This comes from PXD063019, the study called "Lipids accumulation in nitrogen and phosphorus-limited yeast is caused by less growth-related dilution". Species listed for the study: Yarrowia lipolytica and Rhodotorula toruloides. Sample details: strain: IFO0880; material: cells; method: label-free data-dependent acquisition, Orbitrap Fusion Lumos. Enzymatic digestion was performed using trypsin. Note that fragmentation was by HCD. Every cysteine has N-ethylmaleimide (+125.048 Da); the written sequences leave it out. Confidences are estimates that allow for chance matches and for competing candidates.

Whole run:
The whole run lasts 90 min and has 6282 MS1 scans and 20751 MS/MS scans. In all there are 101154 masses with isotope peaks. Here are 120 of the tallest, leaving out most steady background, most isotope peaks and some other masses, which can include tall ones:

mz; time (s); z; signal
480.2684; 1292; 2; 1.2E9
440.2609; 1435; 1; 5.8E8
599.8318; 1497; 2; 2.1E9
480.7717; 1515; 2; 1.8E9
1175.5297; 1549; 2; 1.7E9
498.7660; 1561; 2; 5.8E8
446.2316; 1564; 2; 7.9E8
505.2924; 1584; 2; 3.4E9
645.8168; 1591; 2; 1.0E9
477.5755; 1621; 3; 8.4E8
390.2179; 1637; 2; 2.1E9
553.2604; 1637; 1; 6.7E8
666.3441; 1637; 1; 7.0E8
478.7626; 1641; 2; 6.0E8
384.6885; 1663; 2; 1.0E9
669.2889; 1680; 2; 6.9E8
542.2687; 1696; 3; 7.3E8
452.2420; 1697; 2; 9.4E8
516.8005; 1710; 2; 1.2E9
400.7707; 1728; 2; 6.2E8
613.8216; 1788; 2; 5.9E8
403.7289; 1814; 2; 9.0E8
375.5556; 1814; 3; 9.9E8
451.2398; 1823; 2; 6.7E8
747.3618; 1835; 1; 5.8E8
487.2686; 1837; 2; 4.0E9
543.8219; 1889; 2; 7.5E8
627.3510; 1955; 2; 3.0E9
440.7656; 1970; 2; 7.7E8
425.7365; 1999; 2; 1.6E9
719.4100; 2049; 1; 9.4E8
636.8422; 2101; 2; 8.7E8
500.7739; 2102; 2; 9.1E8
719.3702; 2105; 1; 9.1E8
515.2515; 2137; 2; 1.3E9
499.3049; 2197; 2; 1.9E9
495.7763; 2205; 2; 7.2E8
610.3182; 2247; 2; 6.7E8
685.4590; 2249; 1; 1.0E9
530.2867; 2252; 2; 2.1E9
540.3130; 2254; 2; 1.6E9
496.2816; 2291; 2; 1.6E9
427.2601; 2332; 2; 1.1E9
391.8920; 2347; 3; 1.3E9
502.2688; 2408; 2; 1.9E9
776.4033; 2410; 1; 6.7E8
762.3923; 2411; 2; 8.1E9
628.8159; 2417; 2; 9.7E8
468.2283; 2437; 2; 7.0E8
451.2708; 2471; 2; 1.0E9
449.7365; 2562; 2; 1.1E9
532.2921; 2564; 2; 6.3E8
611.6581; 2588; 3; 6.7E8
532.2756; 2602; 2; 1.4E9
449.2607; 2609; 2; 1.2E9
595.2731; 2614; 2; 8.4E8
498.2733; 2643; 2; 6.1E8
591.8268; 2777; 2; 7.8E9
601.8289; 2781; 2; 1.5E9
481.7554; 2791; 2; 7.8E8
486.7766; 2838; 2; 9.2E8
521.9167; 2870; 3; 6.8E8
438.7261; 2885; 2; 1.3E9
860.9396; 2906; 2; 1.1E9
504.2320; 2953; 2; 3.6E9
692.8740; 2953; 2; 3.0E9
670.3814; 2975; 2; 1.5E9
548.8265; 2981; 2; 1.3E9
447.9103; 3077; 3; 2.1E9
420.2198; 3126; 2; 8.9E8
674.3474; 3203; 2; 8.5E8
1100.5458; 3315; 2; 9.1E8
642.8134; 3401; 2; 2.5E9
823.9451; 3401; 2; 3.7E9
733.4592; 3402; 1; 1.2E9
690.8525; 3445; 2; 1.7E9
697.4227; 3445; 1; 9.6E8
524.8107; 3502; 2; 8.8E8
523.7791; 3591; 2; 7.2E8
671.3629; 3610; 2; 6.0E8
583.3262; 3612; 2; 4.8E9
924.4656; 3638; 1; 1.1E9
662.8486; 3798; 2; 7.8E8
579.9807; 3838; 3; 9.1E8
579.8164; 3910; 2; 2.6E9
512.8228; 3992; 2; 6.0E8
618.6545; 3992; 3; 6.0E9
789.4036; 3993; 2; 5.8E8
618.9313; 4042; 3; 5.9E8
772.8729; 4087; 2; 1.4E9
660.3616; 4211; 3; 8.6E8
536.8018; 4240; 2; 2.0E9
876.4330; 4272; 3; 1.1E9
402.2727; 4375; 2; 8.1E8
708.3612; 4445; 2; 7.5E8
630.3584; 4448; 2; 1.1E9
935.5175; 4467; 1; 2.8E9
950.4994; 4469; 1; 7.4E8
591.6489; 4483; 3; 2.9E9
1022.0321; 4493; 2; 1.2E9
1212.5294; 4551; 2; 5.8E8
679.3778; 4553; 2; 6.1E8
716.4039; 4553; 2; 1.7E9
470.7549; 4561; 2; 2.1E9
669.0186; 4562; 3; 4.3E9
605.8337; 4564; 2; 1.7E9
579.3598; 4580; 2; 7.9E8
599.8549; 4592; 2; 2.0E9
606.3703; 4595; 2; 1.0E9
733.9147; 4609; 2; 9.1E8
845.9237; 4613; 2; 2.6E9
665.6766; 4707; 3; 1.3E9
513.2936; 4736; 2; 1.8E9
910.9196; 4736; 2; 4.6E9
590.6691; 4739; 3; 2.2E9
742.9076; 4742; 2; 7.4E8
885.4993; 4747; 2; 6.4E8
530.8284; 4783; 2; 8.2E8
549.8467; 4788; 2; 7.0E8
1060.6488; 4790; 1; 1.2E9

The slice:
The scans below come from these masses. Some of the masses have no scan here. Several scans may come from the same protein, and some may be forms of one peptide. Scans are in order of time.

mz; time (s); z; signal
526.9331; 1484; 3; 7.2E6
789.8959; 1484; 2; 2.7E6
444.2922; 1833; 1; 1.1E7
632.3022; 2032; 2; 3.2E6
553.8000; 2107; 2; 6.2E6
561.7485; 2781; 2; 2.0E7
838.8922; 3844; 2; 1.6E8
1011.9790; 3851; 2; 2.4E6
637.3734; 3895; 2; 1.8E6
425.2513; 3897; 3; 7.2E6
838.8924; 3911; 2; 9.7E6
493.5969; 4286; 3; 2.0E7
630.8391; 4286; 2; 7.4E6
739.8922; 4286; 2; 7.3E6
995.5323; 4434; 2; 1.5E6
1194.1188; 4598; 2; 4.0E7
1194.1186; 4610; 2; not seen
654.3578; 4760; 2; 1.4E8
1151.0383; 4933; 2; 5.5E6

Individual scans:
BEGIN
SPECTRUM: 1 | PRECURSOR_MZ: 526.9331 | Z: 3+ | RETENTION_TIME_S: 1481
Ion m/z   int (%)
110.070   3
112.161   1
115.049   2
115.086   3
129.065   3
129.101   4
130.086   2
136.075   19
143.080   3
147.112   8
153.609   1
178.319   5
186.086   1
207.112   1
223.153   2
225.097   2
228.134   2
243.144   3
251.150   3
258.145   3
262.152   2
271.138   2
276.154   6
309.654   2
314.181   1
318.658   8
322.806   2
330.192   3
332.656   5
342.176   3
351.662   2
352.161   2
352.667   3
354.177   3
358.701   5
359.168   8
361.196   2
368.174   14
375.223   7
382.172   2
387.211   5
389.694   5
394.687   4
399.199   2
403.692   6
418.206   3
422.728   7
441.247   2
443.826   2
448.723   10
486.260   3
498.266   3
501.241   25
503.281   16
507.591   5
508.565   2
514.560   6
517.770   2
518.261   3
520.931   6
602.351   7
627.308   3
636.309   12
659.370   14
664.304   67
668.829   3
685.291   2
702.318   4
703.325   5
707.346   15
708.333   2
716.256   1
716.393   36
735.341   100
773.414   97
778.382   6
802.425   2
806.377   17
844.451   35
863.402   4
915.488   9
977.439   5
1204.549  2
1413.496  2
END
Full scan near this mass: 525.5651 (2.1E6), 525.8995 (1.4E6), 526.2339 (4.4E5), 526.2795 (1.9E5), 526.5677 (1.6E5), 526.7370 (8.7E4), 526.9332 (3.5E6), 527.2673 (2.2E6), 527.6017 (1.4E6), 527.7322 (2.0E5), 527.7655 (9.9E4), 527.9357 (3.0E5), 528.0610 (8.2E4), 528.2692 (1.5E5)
Ions assigned: 735.341 b7, 773.414 y8, 664.304 b6, 716.393 y7, 844.451 y9, 501.241 b5, 136.075 imm. Y, 806.377 b8, 503.281 y4, 707.346 a7, 659.370 y6, 368.174 b7++, 636.309 a6, 915.488 y10, 147.112 y1, 359.168 b7-H2O++, 375.223 y3, 422.728 y9++, 602.351 y5, 276.154 y2, 520.931 precursor-H2O+++, 778.382 a8, 403.692 b8++, 387.211 y8++, 358.701 y7++, 332.656 b6++, 977.439 b11, 703.325 y15-NH3++, 129.101 y1-H2O, 863.402 b9, 394.687 b8-H2O++, 486.260 y4-NH3, 342.176 internal-GGVQ, 115.086 internal-AA-CO, 129.065 internal-AG, 143.080 internal-AA, 330.192 y6++, 258.145 y2-H2O, 228.134 internal-VQ, 130.086 y1-NH3, 708.333 b15-NH3++, 271.138 internal-GGGV, 115.049 internal-GG, 186.086 internal-AGG
Best match: REGTGYAAGGGVQVEK (prob. 99%)

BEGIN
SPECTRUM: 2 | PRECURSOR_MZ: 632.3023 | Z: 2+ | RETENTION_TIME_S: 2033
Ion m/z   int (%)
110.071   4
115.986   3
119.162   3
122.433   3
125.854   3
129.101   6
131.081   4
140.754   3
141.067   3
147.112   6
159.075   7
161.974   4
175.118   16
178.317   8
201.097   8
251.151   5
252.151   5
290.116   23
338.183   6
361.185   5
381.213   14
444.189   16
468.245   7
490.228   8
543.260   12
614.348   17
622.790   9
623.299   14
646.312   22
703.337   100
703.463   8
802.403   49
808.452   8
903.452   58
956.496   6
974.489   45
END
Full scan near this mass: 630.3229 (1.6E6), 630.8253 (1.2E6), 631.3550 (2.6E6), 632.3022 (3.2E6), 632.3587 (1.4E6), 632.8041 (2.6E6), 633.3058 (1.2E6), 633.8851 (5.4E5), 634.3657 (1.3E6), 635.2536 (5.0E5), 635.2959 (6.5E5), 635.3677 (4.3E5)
Ions assigned: 703.337 y7, 903.452 y9, 802.403 y8, 974.489 y10, 290.116 b3, 646.312 y6, 444.189 b5-H2O, 175.118 y1, 623.299 precursor-H2O++, 543.260 b6-H2O, 490.228 y4, 159.075 b2, 361.185 y3, 131.081 a2, 141.067 b2-H2O
Best match: TGMATVGGVEGER (prob. 99%)

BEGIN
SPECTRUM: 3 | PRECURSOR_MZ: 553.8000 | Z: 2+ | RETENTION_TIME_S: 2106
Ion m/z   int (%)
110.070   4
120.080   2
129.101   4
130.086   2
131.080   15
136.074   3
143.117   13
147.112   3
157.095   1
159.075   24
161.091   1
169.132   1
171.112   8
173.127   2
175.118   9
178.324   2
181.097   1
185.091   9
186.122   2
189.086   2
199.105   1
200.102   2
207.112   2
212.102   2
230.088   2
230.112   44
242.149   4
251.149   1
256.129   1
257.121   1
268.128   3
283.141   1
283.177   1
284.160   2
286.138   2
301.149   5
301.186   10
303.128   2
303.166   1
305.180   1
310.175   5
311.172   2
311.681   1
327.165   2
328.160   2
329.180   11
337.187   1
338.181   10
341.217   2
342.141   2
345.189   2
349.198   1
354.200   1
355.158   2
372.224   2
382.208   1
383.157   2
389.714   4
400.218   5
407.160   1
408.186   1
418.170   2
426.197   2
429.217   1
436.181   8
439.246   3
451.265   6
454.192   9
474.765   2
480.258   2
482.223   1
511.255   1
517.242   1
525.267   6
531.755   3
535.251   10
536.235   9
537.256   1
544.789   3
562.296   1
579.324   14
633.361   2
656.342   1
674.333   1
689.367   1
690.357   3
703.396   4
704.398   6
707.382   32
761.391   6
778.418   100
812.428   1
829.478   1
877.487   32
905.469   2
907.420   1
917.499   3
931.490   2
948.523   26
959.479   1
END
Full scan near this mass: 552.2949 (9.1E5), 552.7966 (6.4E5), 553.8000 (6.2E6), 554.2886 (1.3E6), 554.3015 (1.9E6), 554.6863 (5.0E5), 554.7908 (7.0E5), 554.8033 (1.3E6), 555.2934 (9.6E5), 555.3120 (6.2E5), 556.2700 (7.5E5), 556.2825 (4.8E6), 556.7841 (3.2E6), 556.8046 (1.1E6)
Ions assigned: 778.418 y6, 230.112 b3, 877.487 y7, 707.382 y5, 948.523 y8, 159.075 b2, 131.080 a2, 579.324 y4, 143.117 internal-AV-CO, 329.180 b4, 338.181 y2, 301.186 a4, 175.118 y1, 171.112 internal-AV, 451.265 y3, 761.391 y6-NH3, 400.218 b5, 389.714 y6++, 242.149 internal-QL, 439.246 y7++, 544.789 precursor-H2O++, 690.357 y5-NH3, 136.074 imm. Y, 311.172 b4-H2O, 372.224 a5, 328.160 internal-AQQ, 931.490 y8-NH3, 212.102 b3-H2O, 200.102 internal-AQ, 474.765 y8++, 382.208 b5-H2O, 511.255 b6-NH3, 562.296 y4-NH3, 257.121 internal-QQ
Best match: SAAVAQQLYR (prob. 99%)

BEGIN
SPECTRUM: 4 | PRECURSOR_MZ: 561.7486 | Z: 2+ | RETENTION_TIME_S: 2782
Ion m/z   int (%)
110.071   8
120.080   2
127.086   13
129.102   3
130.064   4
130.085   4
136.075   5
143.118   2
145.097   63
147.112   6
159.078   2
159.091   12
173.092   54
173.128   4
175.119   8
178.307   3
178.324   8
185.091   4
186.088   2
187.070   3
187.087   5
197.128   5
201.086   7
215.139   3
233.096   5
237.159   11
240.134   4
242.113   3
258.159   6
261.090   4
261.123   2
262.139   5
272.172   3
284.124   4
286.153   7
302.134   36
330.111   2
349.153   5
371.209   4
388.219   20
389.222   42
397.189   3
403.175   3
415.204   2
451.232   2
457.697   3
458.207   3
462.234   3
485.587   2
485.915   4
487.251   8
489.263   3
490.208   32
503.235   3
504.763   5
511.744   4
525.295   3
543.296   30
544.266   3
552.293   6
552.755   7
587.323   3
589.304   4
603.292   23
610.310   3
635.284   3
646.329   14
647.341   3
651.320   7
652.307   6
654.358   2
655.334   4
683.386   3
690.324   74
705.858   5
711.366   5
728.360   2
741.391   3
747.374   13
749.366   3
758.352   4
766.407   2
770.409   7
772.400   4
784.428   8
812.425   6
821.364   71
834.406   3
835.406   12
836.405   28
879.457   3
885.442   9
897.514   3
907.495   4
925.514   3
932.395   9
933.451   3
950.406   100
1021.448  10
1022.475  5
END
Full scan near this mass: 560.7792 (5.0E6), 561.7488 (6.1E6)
Ions assigned: 950.406 y7, 690.324 y5, 821.364 y6, 145.097 a2, 173.092 b2, 302.134 b3, 490.208 y3, 603.292 y4, 1021.448 y8, 932.395 y7-H2O, 175.119 y1, 201.086 internal-AE, 233.096 internal-EM-CO, 284.124 b3-H2O, 261.090 internal-EM, 403.175 y2
Best match: TAEMSLSCR (prob. 99%)
Probably mixed in: RPISAESAIMHLDDK/3 at m/z 561.62, with 147.112 y1, 262.139 y2, 654.358 b6, 741.391 b7, 758.352 y6, 812.425 b8, 925.514 b9

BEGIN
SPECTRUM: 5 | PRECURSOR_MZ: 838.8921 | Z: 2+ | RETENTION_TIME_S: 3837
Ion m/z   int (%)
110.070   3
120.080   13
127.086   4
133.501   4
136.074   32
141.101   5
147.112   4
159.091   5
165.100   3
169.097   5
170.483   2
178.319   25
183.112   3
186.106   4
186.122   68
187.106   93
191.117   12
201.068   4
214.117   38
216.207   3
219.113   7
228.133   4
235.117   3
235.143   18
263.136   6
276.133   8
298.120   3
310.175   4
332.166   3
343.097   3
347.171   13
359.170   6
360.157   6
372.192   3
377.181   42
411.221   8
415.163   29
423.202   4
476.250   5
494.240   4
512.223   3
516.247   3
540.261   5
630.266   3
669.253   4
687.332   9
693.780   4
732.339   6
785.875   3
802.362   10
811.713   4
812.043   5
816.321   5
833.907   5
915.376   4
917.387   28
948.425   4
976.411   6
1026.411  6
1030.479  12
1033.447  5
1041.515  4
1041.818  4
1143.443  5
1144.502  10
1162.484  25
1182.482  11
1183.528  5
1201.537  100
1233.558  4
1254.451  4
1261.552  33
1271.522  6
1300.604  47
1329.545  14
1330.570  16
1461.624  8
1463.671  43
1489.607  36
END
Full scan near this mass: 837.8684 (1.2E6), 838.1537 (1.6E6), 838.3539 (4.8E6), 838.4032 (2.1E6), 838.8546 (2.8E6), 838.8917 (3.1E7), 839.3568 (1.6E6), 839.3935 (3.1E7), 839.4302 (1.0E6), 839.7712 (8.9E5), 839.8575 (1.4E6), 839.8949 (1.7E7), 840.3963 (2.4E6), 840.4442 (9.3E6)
Ions assigned: 1201.537 y10, 186.122 a2, 1300.604 y11, 1463.671 y12, 377.181 b3, 214.117 b2, 136.074 imm. Y, 917.387 y7, 235.143 internal-VY-CO, 120.080 imm. F, 1030.479 y8, 802.362 y6, 1144.502 y9, 687.332 y5, 411.221 y3, 263.136 internal-VY, 732.339 y12++, 359.170 b3-H2O, 360.157 b3-NH3, 1183.528 y10-H2O, 540.261 y4, 476.250 b4, 147.112 y1, 228.133 internal-NI, 310.175 y2, 516.247 b5-NH3
Best match: NVYVGNIDDFETYK (prob. 99%)

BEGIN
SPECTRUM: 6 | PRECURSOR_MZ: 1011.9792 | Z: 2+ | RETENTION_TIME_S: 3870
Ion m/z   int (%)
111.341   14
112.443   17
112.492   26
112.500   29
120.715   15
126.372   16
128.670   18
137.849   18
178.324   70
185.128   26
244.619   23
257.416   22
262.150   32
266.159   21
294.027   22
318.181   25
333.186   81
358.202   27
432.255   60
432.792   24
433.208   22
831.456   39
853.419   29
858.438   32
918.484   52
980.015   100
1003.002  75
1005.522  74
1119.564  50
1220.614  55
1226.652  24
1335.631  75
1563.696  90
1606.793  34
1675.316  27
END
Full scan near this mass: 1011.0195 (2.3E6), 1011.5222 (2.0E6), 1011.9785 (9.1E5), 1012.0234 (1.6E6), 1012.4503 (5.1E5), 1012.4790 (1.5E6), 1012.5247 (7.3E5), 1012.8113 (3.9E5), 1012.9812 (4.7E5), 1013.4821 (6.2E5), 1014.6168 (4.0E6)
Ions assigned: 1563.696 y14, 333.186 y3, 1335.631 y13, 1005.522 y10, 432.255 y4, 1220.614 y12, 918.484 y9, 1119.564 y11, 831.456 y8, 262.150 y2, 185.128 b2
Best match: LAAGFCDTNSSTNALVASR (prob. 99%)

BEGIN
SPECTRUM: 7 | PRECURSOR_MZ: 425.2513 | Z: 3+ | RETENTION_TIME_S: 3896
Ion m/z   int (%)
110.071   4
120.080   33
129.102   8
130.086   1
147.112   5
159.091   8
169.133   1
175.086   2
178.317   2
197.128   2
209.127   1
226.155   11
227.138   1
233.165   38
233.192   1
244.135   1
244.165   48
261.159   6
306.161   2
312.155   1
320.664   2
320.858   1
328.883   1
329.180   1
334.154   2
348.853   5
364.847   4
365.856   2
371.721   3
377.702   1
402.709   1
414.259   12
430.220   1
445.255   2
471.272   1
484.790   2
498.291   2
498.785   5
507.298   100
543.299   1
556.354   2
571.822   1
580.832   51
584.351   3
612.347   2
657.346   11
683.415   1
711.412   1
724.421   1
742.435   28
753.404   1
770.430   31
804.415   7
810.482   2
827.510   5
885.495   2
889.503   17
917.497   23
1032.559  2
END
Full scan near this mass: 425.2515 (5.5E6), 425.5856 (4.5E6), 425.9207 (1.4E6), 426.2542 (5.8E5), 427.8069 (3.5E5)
Ions assigned: 507.298 y8++, 580.832 y9++, 244.165 y2, 233.165 a2, 120.080 imm. F, 917.497 b7, 889.503 a7, 414.259 y7++, 226.155 y2-H2O, 159.091 imm. W, 129.102 y1-H2O, 261.159 b2, 827.510 y7, 147.112 y1, 498.785 y8-NH3++, 498.291 y8-H2O++, 306.161 internal-FW-CO, 334.154 internal-FW, 810.482 y7-NH3, 227.138 y2-NH3, 571.822 y9-H2O++, 543.299 internal-WSRI, 430.220 internal-WSR, 130.086 y1-NH3
Best match: LFWSRINIPK (prob. 99%)

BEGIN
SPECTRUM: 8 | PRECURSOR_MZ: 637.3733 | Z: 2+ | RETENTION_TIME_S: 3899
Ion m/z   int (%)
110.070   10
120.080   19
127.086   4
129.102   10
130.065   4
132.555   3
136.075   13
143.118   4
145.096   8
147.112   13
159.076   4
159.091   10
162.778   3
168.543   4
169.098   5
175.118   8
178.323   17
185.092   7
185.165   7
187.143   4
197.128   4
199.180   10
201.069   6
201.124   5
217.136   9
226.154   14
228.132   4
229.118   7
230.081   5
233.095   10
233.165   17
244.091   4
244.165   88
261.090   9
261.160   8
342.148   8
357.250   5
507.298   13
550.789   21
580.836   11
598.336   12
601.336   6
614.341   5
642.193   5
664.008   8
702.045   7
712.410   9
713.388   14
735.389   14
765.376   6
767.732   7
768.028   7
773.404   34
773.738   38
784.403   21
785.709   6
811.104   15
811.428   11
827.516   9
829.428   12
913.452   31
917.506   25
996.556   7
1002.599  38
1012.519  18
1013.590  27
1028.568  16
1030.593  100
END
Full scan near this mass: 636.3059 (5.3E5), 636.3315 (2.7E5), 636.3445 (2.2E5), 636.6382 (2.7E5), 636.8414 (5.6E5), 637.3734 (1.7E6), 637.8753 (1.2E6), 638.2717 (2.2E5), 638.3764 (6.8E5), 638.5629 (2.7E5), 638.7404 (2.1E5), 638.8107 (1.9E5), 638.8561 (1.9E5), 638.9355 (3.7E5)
The same neutral mass as scan 7, in a different charge state and at about the same time. Recurring here: that scan's b2, b7, y1, y2, y7, y8++ and y9++.
Ions assigned: 1030.593 b8, 244.165 y2, 1013.590 y8, 917.506 b7, 120.080 imm. F, 233.165 a2, 226.154 y2-H2O, 507.298 y8++, 147.112 y1, 580.836 y9++, 129.102 y1-H2O, 159.091 imm. W, 827.516 y7, 261.160 b2, 996.556 y8-NH3, 357.250 y3
Best match: LFWSRINIPK (prob. 98%)

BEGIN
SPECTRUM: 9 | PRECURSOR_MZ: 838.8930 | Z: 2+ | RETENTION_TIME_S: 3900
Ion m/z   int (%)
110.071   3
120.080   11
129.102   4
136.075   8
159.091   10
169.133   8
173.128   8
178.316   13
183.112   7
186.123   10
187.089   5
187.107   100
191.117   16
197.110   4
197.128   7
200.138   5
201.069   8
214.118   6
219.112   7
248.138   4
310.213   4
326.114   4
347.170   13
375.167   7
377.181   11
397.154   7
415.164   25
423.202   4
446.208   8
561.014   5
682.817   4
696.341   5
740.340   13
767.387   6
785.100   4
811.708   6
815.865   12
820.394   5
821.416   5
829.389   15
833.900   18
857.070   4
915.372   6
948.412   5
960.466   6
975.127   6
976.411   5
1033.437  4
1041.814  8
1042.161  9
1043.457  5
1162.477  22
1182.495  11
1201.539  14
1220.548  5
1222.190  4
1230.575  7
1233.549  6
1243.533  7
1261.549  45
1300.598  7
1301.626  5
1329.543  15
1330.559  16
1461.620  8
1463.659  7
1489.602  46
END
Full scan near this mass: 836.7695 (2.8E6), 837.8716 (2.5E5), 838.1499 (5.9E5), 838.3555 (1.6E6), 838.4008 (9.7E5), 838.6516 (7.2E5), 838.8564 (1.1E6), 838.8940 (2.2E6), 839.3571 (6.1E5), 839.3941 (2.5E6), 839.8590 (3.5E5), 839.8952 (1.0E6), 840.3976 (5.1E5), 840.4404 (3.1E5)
Same precursor as scan 5. The peaks in common include scan 5's b2, b3, y10, y11 and y12.
Ions assigned: 1201.539 y10, 377.181 b3, 120.080 imm. F, 186.123 a2, 136.075 imm. Y, 1300.598 y11, 1463.659 y12, 214.118 b2, 129.102 y1-H2O
Best match: NVYVGNIDDFETYK (prob. 60%); or another sequence or form (prob. 40%)

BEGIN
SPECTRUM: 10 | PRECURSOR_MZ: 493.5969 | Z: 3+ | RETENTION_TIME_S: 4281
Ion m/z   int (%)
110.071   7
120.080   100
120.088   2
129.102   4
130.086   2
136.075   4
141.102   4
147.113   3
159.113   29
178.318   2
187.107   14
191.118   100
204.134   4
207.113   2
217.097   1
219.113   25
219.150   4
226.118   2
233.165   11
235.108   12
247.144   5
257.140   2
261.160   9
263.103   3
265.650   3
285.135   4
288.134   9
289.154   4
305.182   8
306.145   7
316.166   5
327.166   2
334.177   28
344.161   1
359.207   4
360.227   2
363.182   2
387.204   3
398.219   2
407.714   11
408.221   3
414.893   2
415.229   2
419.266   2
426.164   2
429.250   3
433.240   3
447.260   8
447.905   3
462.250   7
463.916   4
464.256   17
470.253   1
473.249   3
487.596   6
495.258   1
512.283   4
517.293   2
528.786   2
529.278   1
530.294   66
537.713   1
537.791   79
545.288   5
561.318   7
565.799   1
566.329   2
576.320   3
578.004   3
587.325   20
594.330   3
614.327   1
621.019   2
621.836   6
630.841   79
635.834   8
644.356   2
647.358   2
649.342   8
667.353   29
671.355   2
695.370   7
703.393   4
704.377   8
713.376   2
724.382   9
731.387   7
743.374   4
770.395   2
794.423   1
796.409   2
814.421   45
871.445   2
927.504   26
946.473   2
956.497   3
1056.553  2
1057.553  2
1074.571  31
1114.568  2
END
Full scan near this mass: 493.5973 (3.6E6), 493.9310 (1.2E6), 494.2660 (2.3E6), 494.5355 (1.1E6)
Ions assigned: 191.118 a2, 120.080 imm. F, 537.791 y9++, 630.841 y11++, 530.294 y5, 814.421 y7, 1074.571 y9, 667.353 y6, 334.177 y6++, 927.504 y8, 219.113 b2, 587.325 y10++, 464.256 y8++, 187.107 y2-NH3, 235.108 internal-FS, 233.165 internal-FL-CO, 407.714 y7++, 261.160 internal-FL, 288.134 b3-H2O, 305.182 y3, 649.342 y6-H2O, 704.377 y12++, 447.260 internal-SVFL, 110.071 imm. H, 695.370 y12-H2O++, 306.145 b3, 487.596 precursor-H2O+++, 621.836 y11-H2O++, 545.288 internal-FLFH, 247.144 internal-VF, 204.134 y2, 129.102 y1-H2O, 512.283 y5-H2O, 285.135 internal-FH, 219.150 internal-VF-CO, 433.240 y4, 387.204 b4-H2O, 147.113 y1, 265.650 y5++, 398.219 internal-LFH, 1057.553 y9-NH3, 207.113 internal-FS-CO, 415.229 y4-H2O, 647.358 b6-H2O, 327.166 internal-PQT, 226.118 internal-PQ, 257.140 y5-NH3++, 528.786 y9-H2O++, 796.409 y7-H2O, 130.086 y1-NH3, 360.227 internal-VFL, 217.097 internal-FS-H2O, 794.423 b7-H2O, 529.278 y9-NH3++
Best match: AFSVFLFHPQTGK (prob. 99%)

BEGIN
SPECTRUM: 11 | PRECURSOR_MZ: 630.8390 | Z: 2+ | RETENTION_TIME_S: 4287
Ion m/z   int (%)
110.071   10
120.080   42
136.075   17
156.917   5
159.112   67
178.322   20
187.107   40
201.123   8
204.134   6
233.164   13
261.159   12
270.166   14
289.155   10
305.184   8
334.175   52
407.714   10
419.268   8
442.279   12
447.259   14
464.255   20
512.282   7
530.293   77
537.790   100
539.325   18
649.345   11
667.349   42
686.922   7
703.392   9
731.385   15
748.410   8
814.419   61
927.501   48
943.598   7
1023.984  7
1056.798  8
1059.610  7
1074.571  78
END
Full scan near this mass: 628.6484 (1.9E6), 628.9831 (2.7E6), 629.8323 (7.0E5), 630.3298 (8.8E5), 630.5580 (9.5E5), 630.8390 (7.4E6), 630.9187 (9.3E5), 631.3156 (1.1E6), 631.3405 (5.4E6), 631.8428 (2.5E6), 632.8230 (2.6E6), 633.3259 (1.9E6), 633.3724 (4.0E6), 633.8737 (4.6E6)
Compared with scan 10, the neutral mass is about 218.11 Da lighter. The two peak together, so the shorter may have broken off the longer in the ion source. Recurring here: scan 10's y5, y6, y7, y7++, y8, y8++, y9 and y9++.
Ions assigned: 537.790 y9++, 1074.571 y9, 530.293 y5, 159.112 a2, 814.419 y7, 334.175 b3, 927.501 y8, 667.349 y6, 120.080 imm. F, 187.107 b2, 464.255 y8++, 731.385 b6, 447.259 b4, 233.164 internal-FL-CO, 261.159 internal-FL, 649.345 y6-H2O, 407.714 y7++, 110.071 imm. H, 703.392 a6, 305.184 y3, 419.268 a4, 512.282 y5-H2O, 204.134 y2
Best match: SVFLFHPQTGK (prob. 99%)

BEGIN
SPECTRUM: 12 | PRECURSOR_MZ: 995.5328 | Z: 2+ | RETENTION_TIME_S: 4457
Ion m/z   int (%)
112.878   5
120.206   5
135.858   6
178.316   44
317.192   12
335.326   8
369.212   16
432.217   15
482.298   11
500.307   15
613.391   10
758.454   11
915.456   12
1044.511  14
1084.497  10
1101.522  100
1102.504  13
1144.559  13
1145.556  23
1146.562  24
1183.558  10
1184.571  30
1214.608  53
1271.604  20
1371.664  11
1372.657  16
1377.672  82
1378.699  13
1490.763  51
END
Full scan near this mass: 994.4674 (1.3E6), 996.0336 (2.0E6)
Ions assigned: 1101.522 y11, 1377.672 y13, 1214.608 y12, 1490.763 y14, 369.212 b4-H2O, 432.217 y4, 500.307 b5, 1044.511 y10, 317.192 y3, 915.456 y9, 482.298 b5-H2O, 613.391 b6, 1084.497 y11-NH3
Best match: LATTLIYLGENQAAVDAAR (prob. 90%)

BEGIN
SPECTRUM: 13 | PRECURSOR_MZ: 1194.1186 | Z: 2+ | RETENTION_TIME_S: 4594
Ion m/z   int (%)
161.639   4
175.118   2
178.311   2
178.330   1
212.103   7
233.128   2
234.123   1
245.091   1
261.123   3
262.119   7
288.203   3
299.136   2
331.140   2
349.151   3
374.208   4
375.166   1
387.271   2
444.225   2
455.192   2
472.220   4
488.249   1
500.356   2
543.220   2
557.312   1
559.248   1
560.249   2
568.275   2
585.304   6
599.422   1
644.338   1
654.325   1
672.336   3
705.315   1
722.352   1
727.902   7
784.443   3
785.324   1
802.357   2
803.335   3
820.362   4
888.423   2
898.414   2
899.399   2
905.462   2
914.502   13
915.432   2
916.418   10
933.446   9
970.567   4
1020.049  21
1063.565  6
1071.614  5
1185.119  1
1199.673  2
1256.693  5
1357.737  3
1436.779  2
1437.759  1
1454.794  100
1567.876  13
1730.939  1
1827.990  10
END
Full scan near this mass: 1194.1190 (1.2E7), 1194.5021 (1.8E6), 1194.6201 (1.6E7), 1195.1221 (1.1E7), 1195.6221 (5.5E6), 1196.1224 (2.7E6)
Ions assigned: 1454.794 y14, 1020.049 y19++, 914.502 y17++, 1567.876 y15, 916.418 b8-NH3, 1827.990 y17, 933.446 b8, 262.119 b2, 727.902 y14++, 212.103 internal-PN, 585.304 internal-PNPYL, 1063.565 y20++, 1071.614 y10, 1256.693 y12, 472.220 internal-PNPY, 970.567 y9, 374.208 internal-PYL, 820.362 b7, 349.151 b3, 261.123 internal-PY, 1357.737 y13, 288.203 y2, 784.443 y15++, 803.335 b7-NH3, 560.249 b5, 500.356 y4, 175.118 y1, 915.432 b8-H2O, 233.128 internal-PY-CO, 299.136 internal-SPN, 543.220 b5-NH3, 1436.779 y14-H2O, 331.140 b3-H2O, 387.271 y3, 1199.673 y11, 802.357 b7-H2O, 1730.939 y16, 234.123 a2, 488.249 internal-NPYL, 1437.759 y14-NH3, 599.422 y5, 1185.119 precursor-H2O++, 245.091 b2-NH3, 375.166 internal-NPY
Best match: NFSPNPYLPTGQTGGQEVLVLR (prob. 99%)

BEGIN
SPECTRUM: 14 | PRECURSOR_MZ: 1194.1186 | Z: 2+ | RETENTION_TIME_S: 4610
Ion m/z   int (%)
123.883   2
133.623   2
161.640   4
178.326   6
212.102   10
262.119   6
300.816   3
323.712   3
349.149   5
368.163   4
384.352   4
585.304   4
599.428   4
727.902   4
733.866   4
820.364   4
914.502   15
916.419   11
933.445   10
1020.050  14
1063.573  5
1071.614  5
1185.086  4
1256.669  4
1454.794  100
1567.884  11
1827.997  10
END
Same precursor as scan 13 and at about the same time. The peaks in common include that scan's y10, y14, y14++, y15, y17, y17++, y19++ and y20++.
Ions assigned: 1454.794 y14, 914.502 y17++, 1020.050 y19++, 1567.884 y15, 916.419 b8-NH3, 1827.997 y17, 212.102 internal-PN, 933.445 b8, 262.119 b2, 1071.614 y10, 1063.573 y20++, 349.149 b3, 585.304 internal-PNPYL, 727.902 y14++, 820.364 b7, 599.428 y5
Best match: NFSPNPYLPTGQTGGQEVLVLR (prob. 90%)

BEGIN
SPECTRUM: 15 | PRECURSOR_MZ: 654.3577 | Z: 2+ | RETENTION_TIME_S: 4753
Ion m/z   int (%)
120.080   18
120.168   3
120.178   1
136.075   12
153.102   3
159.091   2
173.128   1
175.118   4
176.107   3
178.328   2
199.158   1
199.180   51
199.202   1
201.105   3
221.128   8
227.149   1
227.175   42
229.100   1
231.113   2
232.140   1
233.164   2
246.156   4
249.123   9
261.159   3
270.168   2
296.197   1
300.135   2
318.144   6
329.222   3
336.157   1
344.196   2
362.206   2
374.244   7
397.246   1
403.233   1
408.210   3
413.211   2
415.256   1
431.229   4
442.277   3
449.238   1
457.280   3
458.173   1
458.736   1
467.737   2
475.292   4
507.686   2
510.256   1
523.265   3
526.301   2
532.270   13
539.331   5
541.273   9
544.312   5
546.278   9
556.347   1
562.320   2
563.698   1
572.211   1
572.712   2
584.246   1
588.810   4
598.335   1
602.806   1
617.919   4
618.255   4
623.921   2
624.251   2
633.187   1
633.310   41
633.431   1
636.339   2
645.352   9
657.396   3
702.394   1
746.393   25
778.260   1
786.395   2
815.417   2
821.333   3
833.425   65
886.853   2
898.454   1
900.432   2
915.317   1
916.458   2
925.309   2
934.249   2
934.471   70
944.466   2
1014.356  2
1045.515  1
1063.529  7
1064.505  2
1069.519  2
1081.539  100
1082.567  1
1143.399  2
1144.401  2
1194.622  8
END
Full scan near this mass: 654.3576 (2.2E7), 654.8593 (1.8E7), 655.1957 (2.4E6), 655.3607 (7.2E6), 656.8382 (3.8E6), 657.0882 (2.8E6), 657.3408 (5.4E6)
Ions assigned: 1081.539 y9, 934.471 y8, 833.425 y7, 199.180 a2, 227.175 b2, 633.310 y5, 746.393 y6, 120.080 imm. F, 532.270 y9-H2O++, 541.273 y9++, 249.123 internal-FT, 546.278 y4, 645.352 precursor-H2O++, 221.128 internal-FT-CO, 1194.622 y10, 1063.529 y9-H2O, 374.244 b3, 318.144 internal-FTS-H2O, 544.312 b5-H2O, 246.156 y2, 588.810 y10-H2O++, 175.118 y1, 475.292 b4, 408.210 y7-H2O++, 261.159 internal-LF, 657.396 b6-H2O, 457.280 b4-H2O, 233.164 internal-LF-CO, 344.196 internal-LFT-H2O, 1064.505 y9-NH3, 467.737 y8++, 231.113 internal-FT-H2O, 916.458 y8-H2O, 815.417 y7-H2O, 362.206 internal-LFT, 562.320 b5, 159.091 imm. W, 449.238 internal-LFTS, 458.736 y8-H2O++, 336.157 internal-FTS
Best match: LLFTSISNWAR (prob. 99%)

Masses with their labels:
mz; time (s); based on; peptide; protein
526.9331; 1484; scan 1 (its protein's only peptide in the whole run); REGTGYAAGGGVQVEK; Nitric oxide synthase-interacting protein zinc-finger domain-containing protein (A0A2T0AJG8) (rests on one peptide)
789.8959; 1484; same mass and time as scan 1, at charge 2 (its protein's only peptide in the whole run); REGTGYAAGGGVQVEK; Nitric oxide synthase-interacting protein zinc-finger domain-containing protein (A0A2T0AJG8) (rests on one peptide)
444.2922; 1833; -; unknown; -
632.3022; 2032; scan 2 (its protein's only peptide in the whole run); TGMATVGGVEGER; non-specific serine/threonine protein kinase (A0A0K3C8B4) (rests on one peptide)
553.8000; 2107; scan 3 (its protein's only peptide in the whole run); SAAVAQQLYR; FGENESH: predicted gene_16.17 protein (A0A0K3CRK1) (rests on one peptide)
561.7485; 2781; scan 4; TAEMSLSCR; Man1-Src1p-C-terminal domain-domain containing protein (A0A0K3CDL7)
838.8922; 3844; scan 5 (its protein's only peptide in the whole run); NVYVGNIDDFETYK; BY PROTMAP: gi|472586995|gb|EMS24494.1| differentiation regulator, Nrd1 [Rhodosporidium toruloides NP11] gi|647394820|emb|CDR36054.1| RHTO0S01e13190g1_1 [Rhodosporidium toruloides] (A0A0K3CDQ9) (rests on one peptide)
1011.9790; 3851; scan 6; LAAGFCDTNSSTNALVASR; Man1-Src1p-C-terminal domain-domain containing protein (A0A0K3CDL7)
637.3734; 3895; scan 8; LFWSRINIPK; Clathrin heavy chain (A0A0K3CHW1)
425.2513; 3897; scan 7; LFWSRINIPK; Clathrin heavy chain (A0A0K3CHW1)
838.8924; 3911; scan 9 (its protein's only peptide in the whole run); NVYVGNIDDFETYK (uncertain); BY PROTMAP: gi|472586995|gb|EMS24494.1| differentiation regulator, Nrd1 [Rhodosporidium toruloides NP11] gi|647394820|emb|CDR36054.1| RHTO0S01e13190g1_1 [Rhodosporidium toruloides] (A0A0K3CDQ9), if the peptide is right (rests on one peptide)
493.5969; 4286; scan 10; AFSVFLFHPQTGK; isopentenyl-diphosphate Delta-isomerase (A0A2T0A644)
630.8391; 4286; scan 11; SVFLFHPQTGK; isopentenyl-diphosphate Delta-isomerase (A0A2T0A644)
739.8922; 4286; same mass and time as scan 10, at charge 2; AFSVFLFHPQTGK; isopentenyl-diphosphate Delta-isomerase (A0A2T0A644)
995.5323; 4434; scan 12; LATTLIYLGENQAAVDAAR; Clathrin heavy chain (A0A0K3CHW1)
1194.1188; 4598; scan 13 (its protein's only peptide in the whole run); NFSPNPYLPTGQTGGQEVLVLR; Rhodanese domain-containing protein (A0A0K3CPK8) (rests on one peptide)
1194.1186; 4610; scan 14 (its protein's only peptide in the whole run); NFSPNPYLPTGQTGGQEVLVLR; Rhodanese domain-containing protein (A0A0K3CPK8) (rests on one peptide)
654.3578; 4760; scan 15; LLFTSISNWAR; Clathrin heavy chain (A0A0K3CHW1)
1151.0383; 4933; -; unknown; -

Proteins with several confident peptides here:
- Scans 4 and 6: 2 peptides of Man1-Src1p-C-terminal domain-domain containing protein (FGENESH: predicted gene_7.45, A0A0K3CDL7). These scans cover residues 503-521 and 699-707 of its 875 residues.
- Scans 7, 8, 12 and 15: 3 peptides of Clathrin heavy chain (FGENESH: predicted gene_5.177, A0A0K3CHW1). These scans cover residues 1229-1258 and 1351-1360 of its 1662 residues.
- Scans 10 and 11: 2 peptides of isopentenyl-diphosphate Delta-isomerase (AAT19DRAFT_16203, A0A2T0A644). These scans cover residues 63-75 of its 252 residues.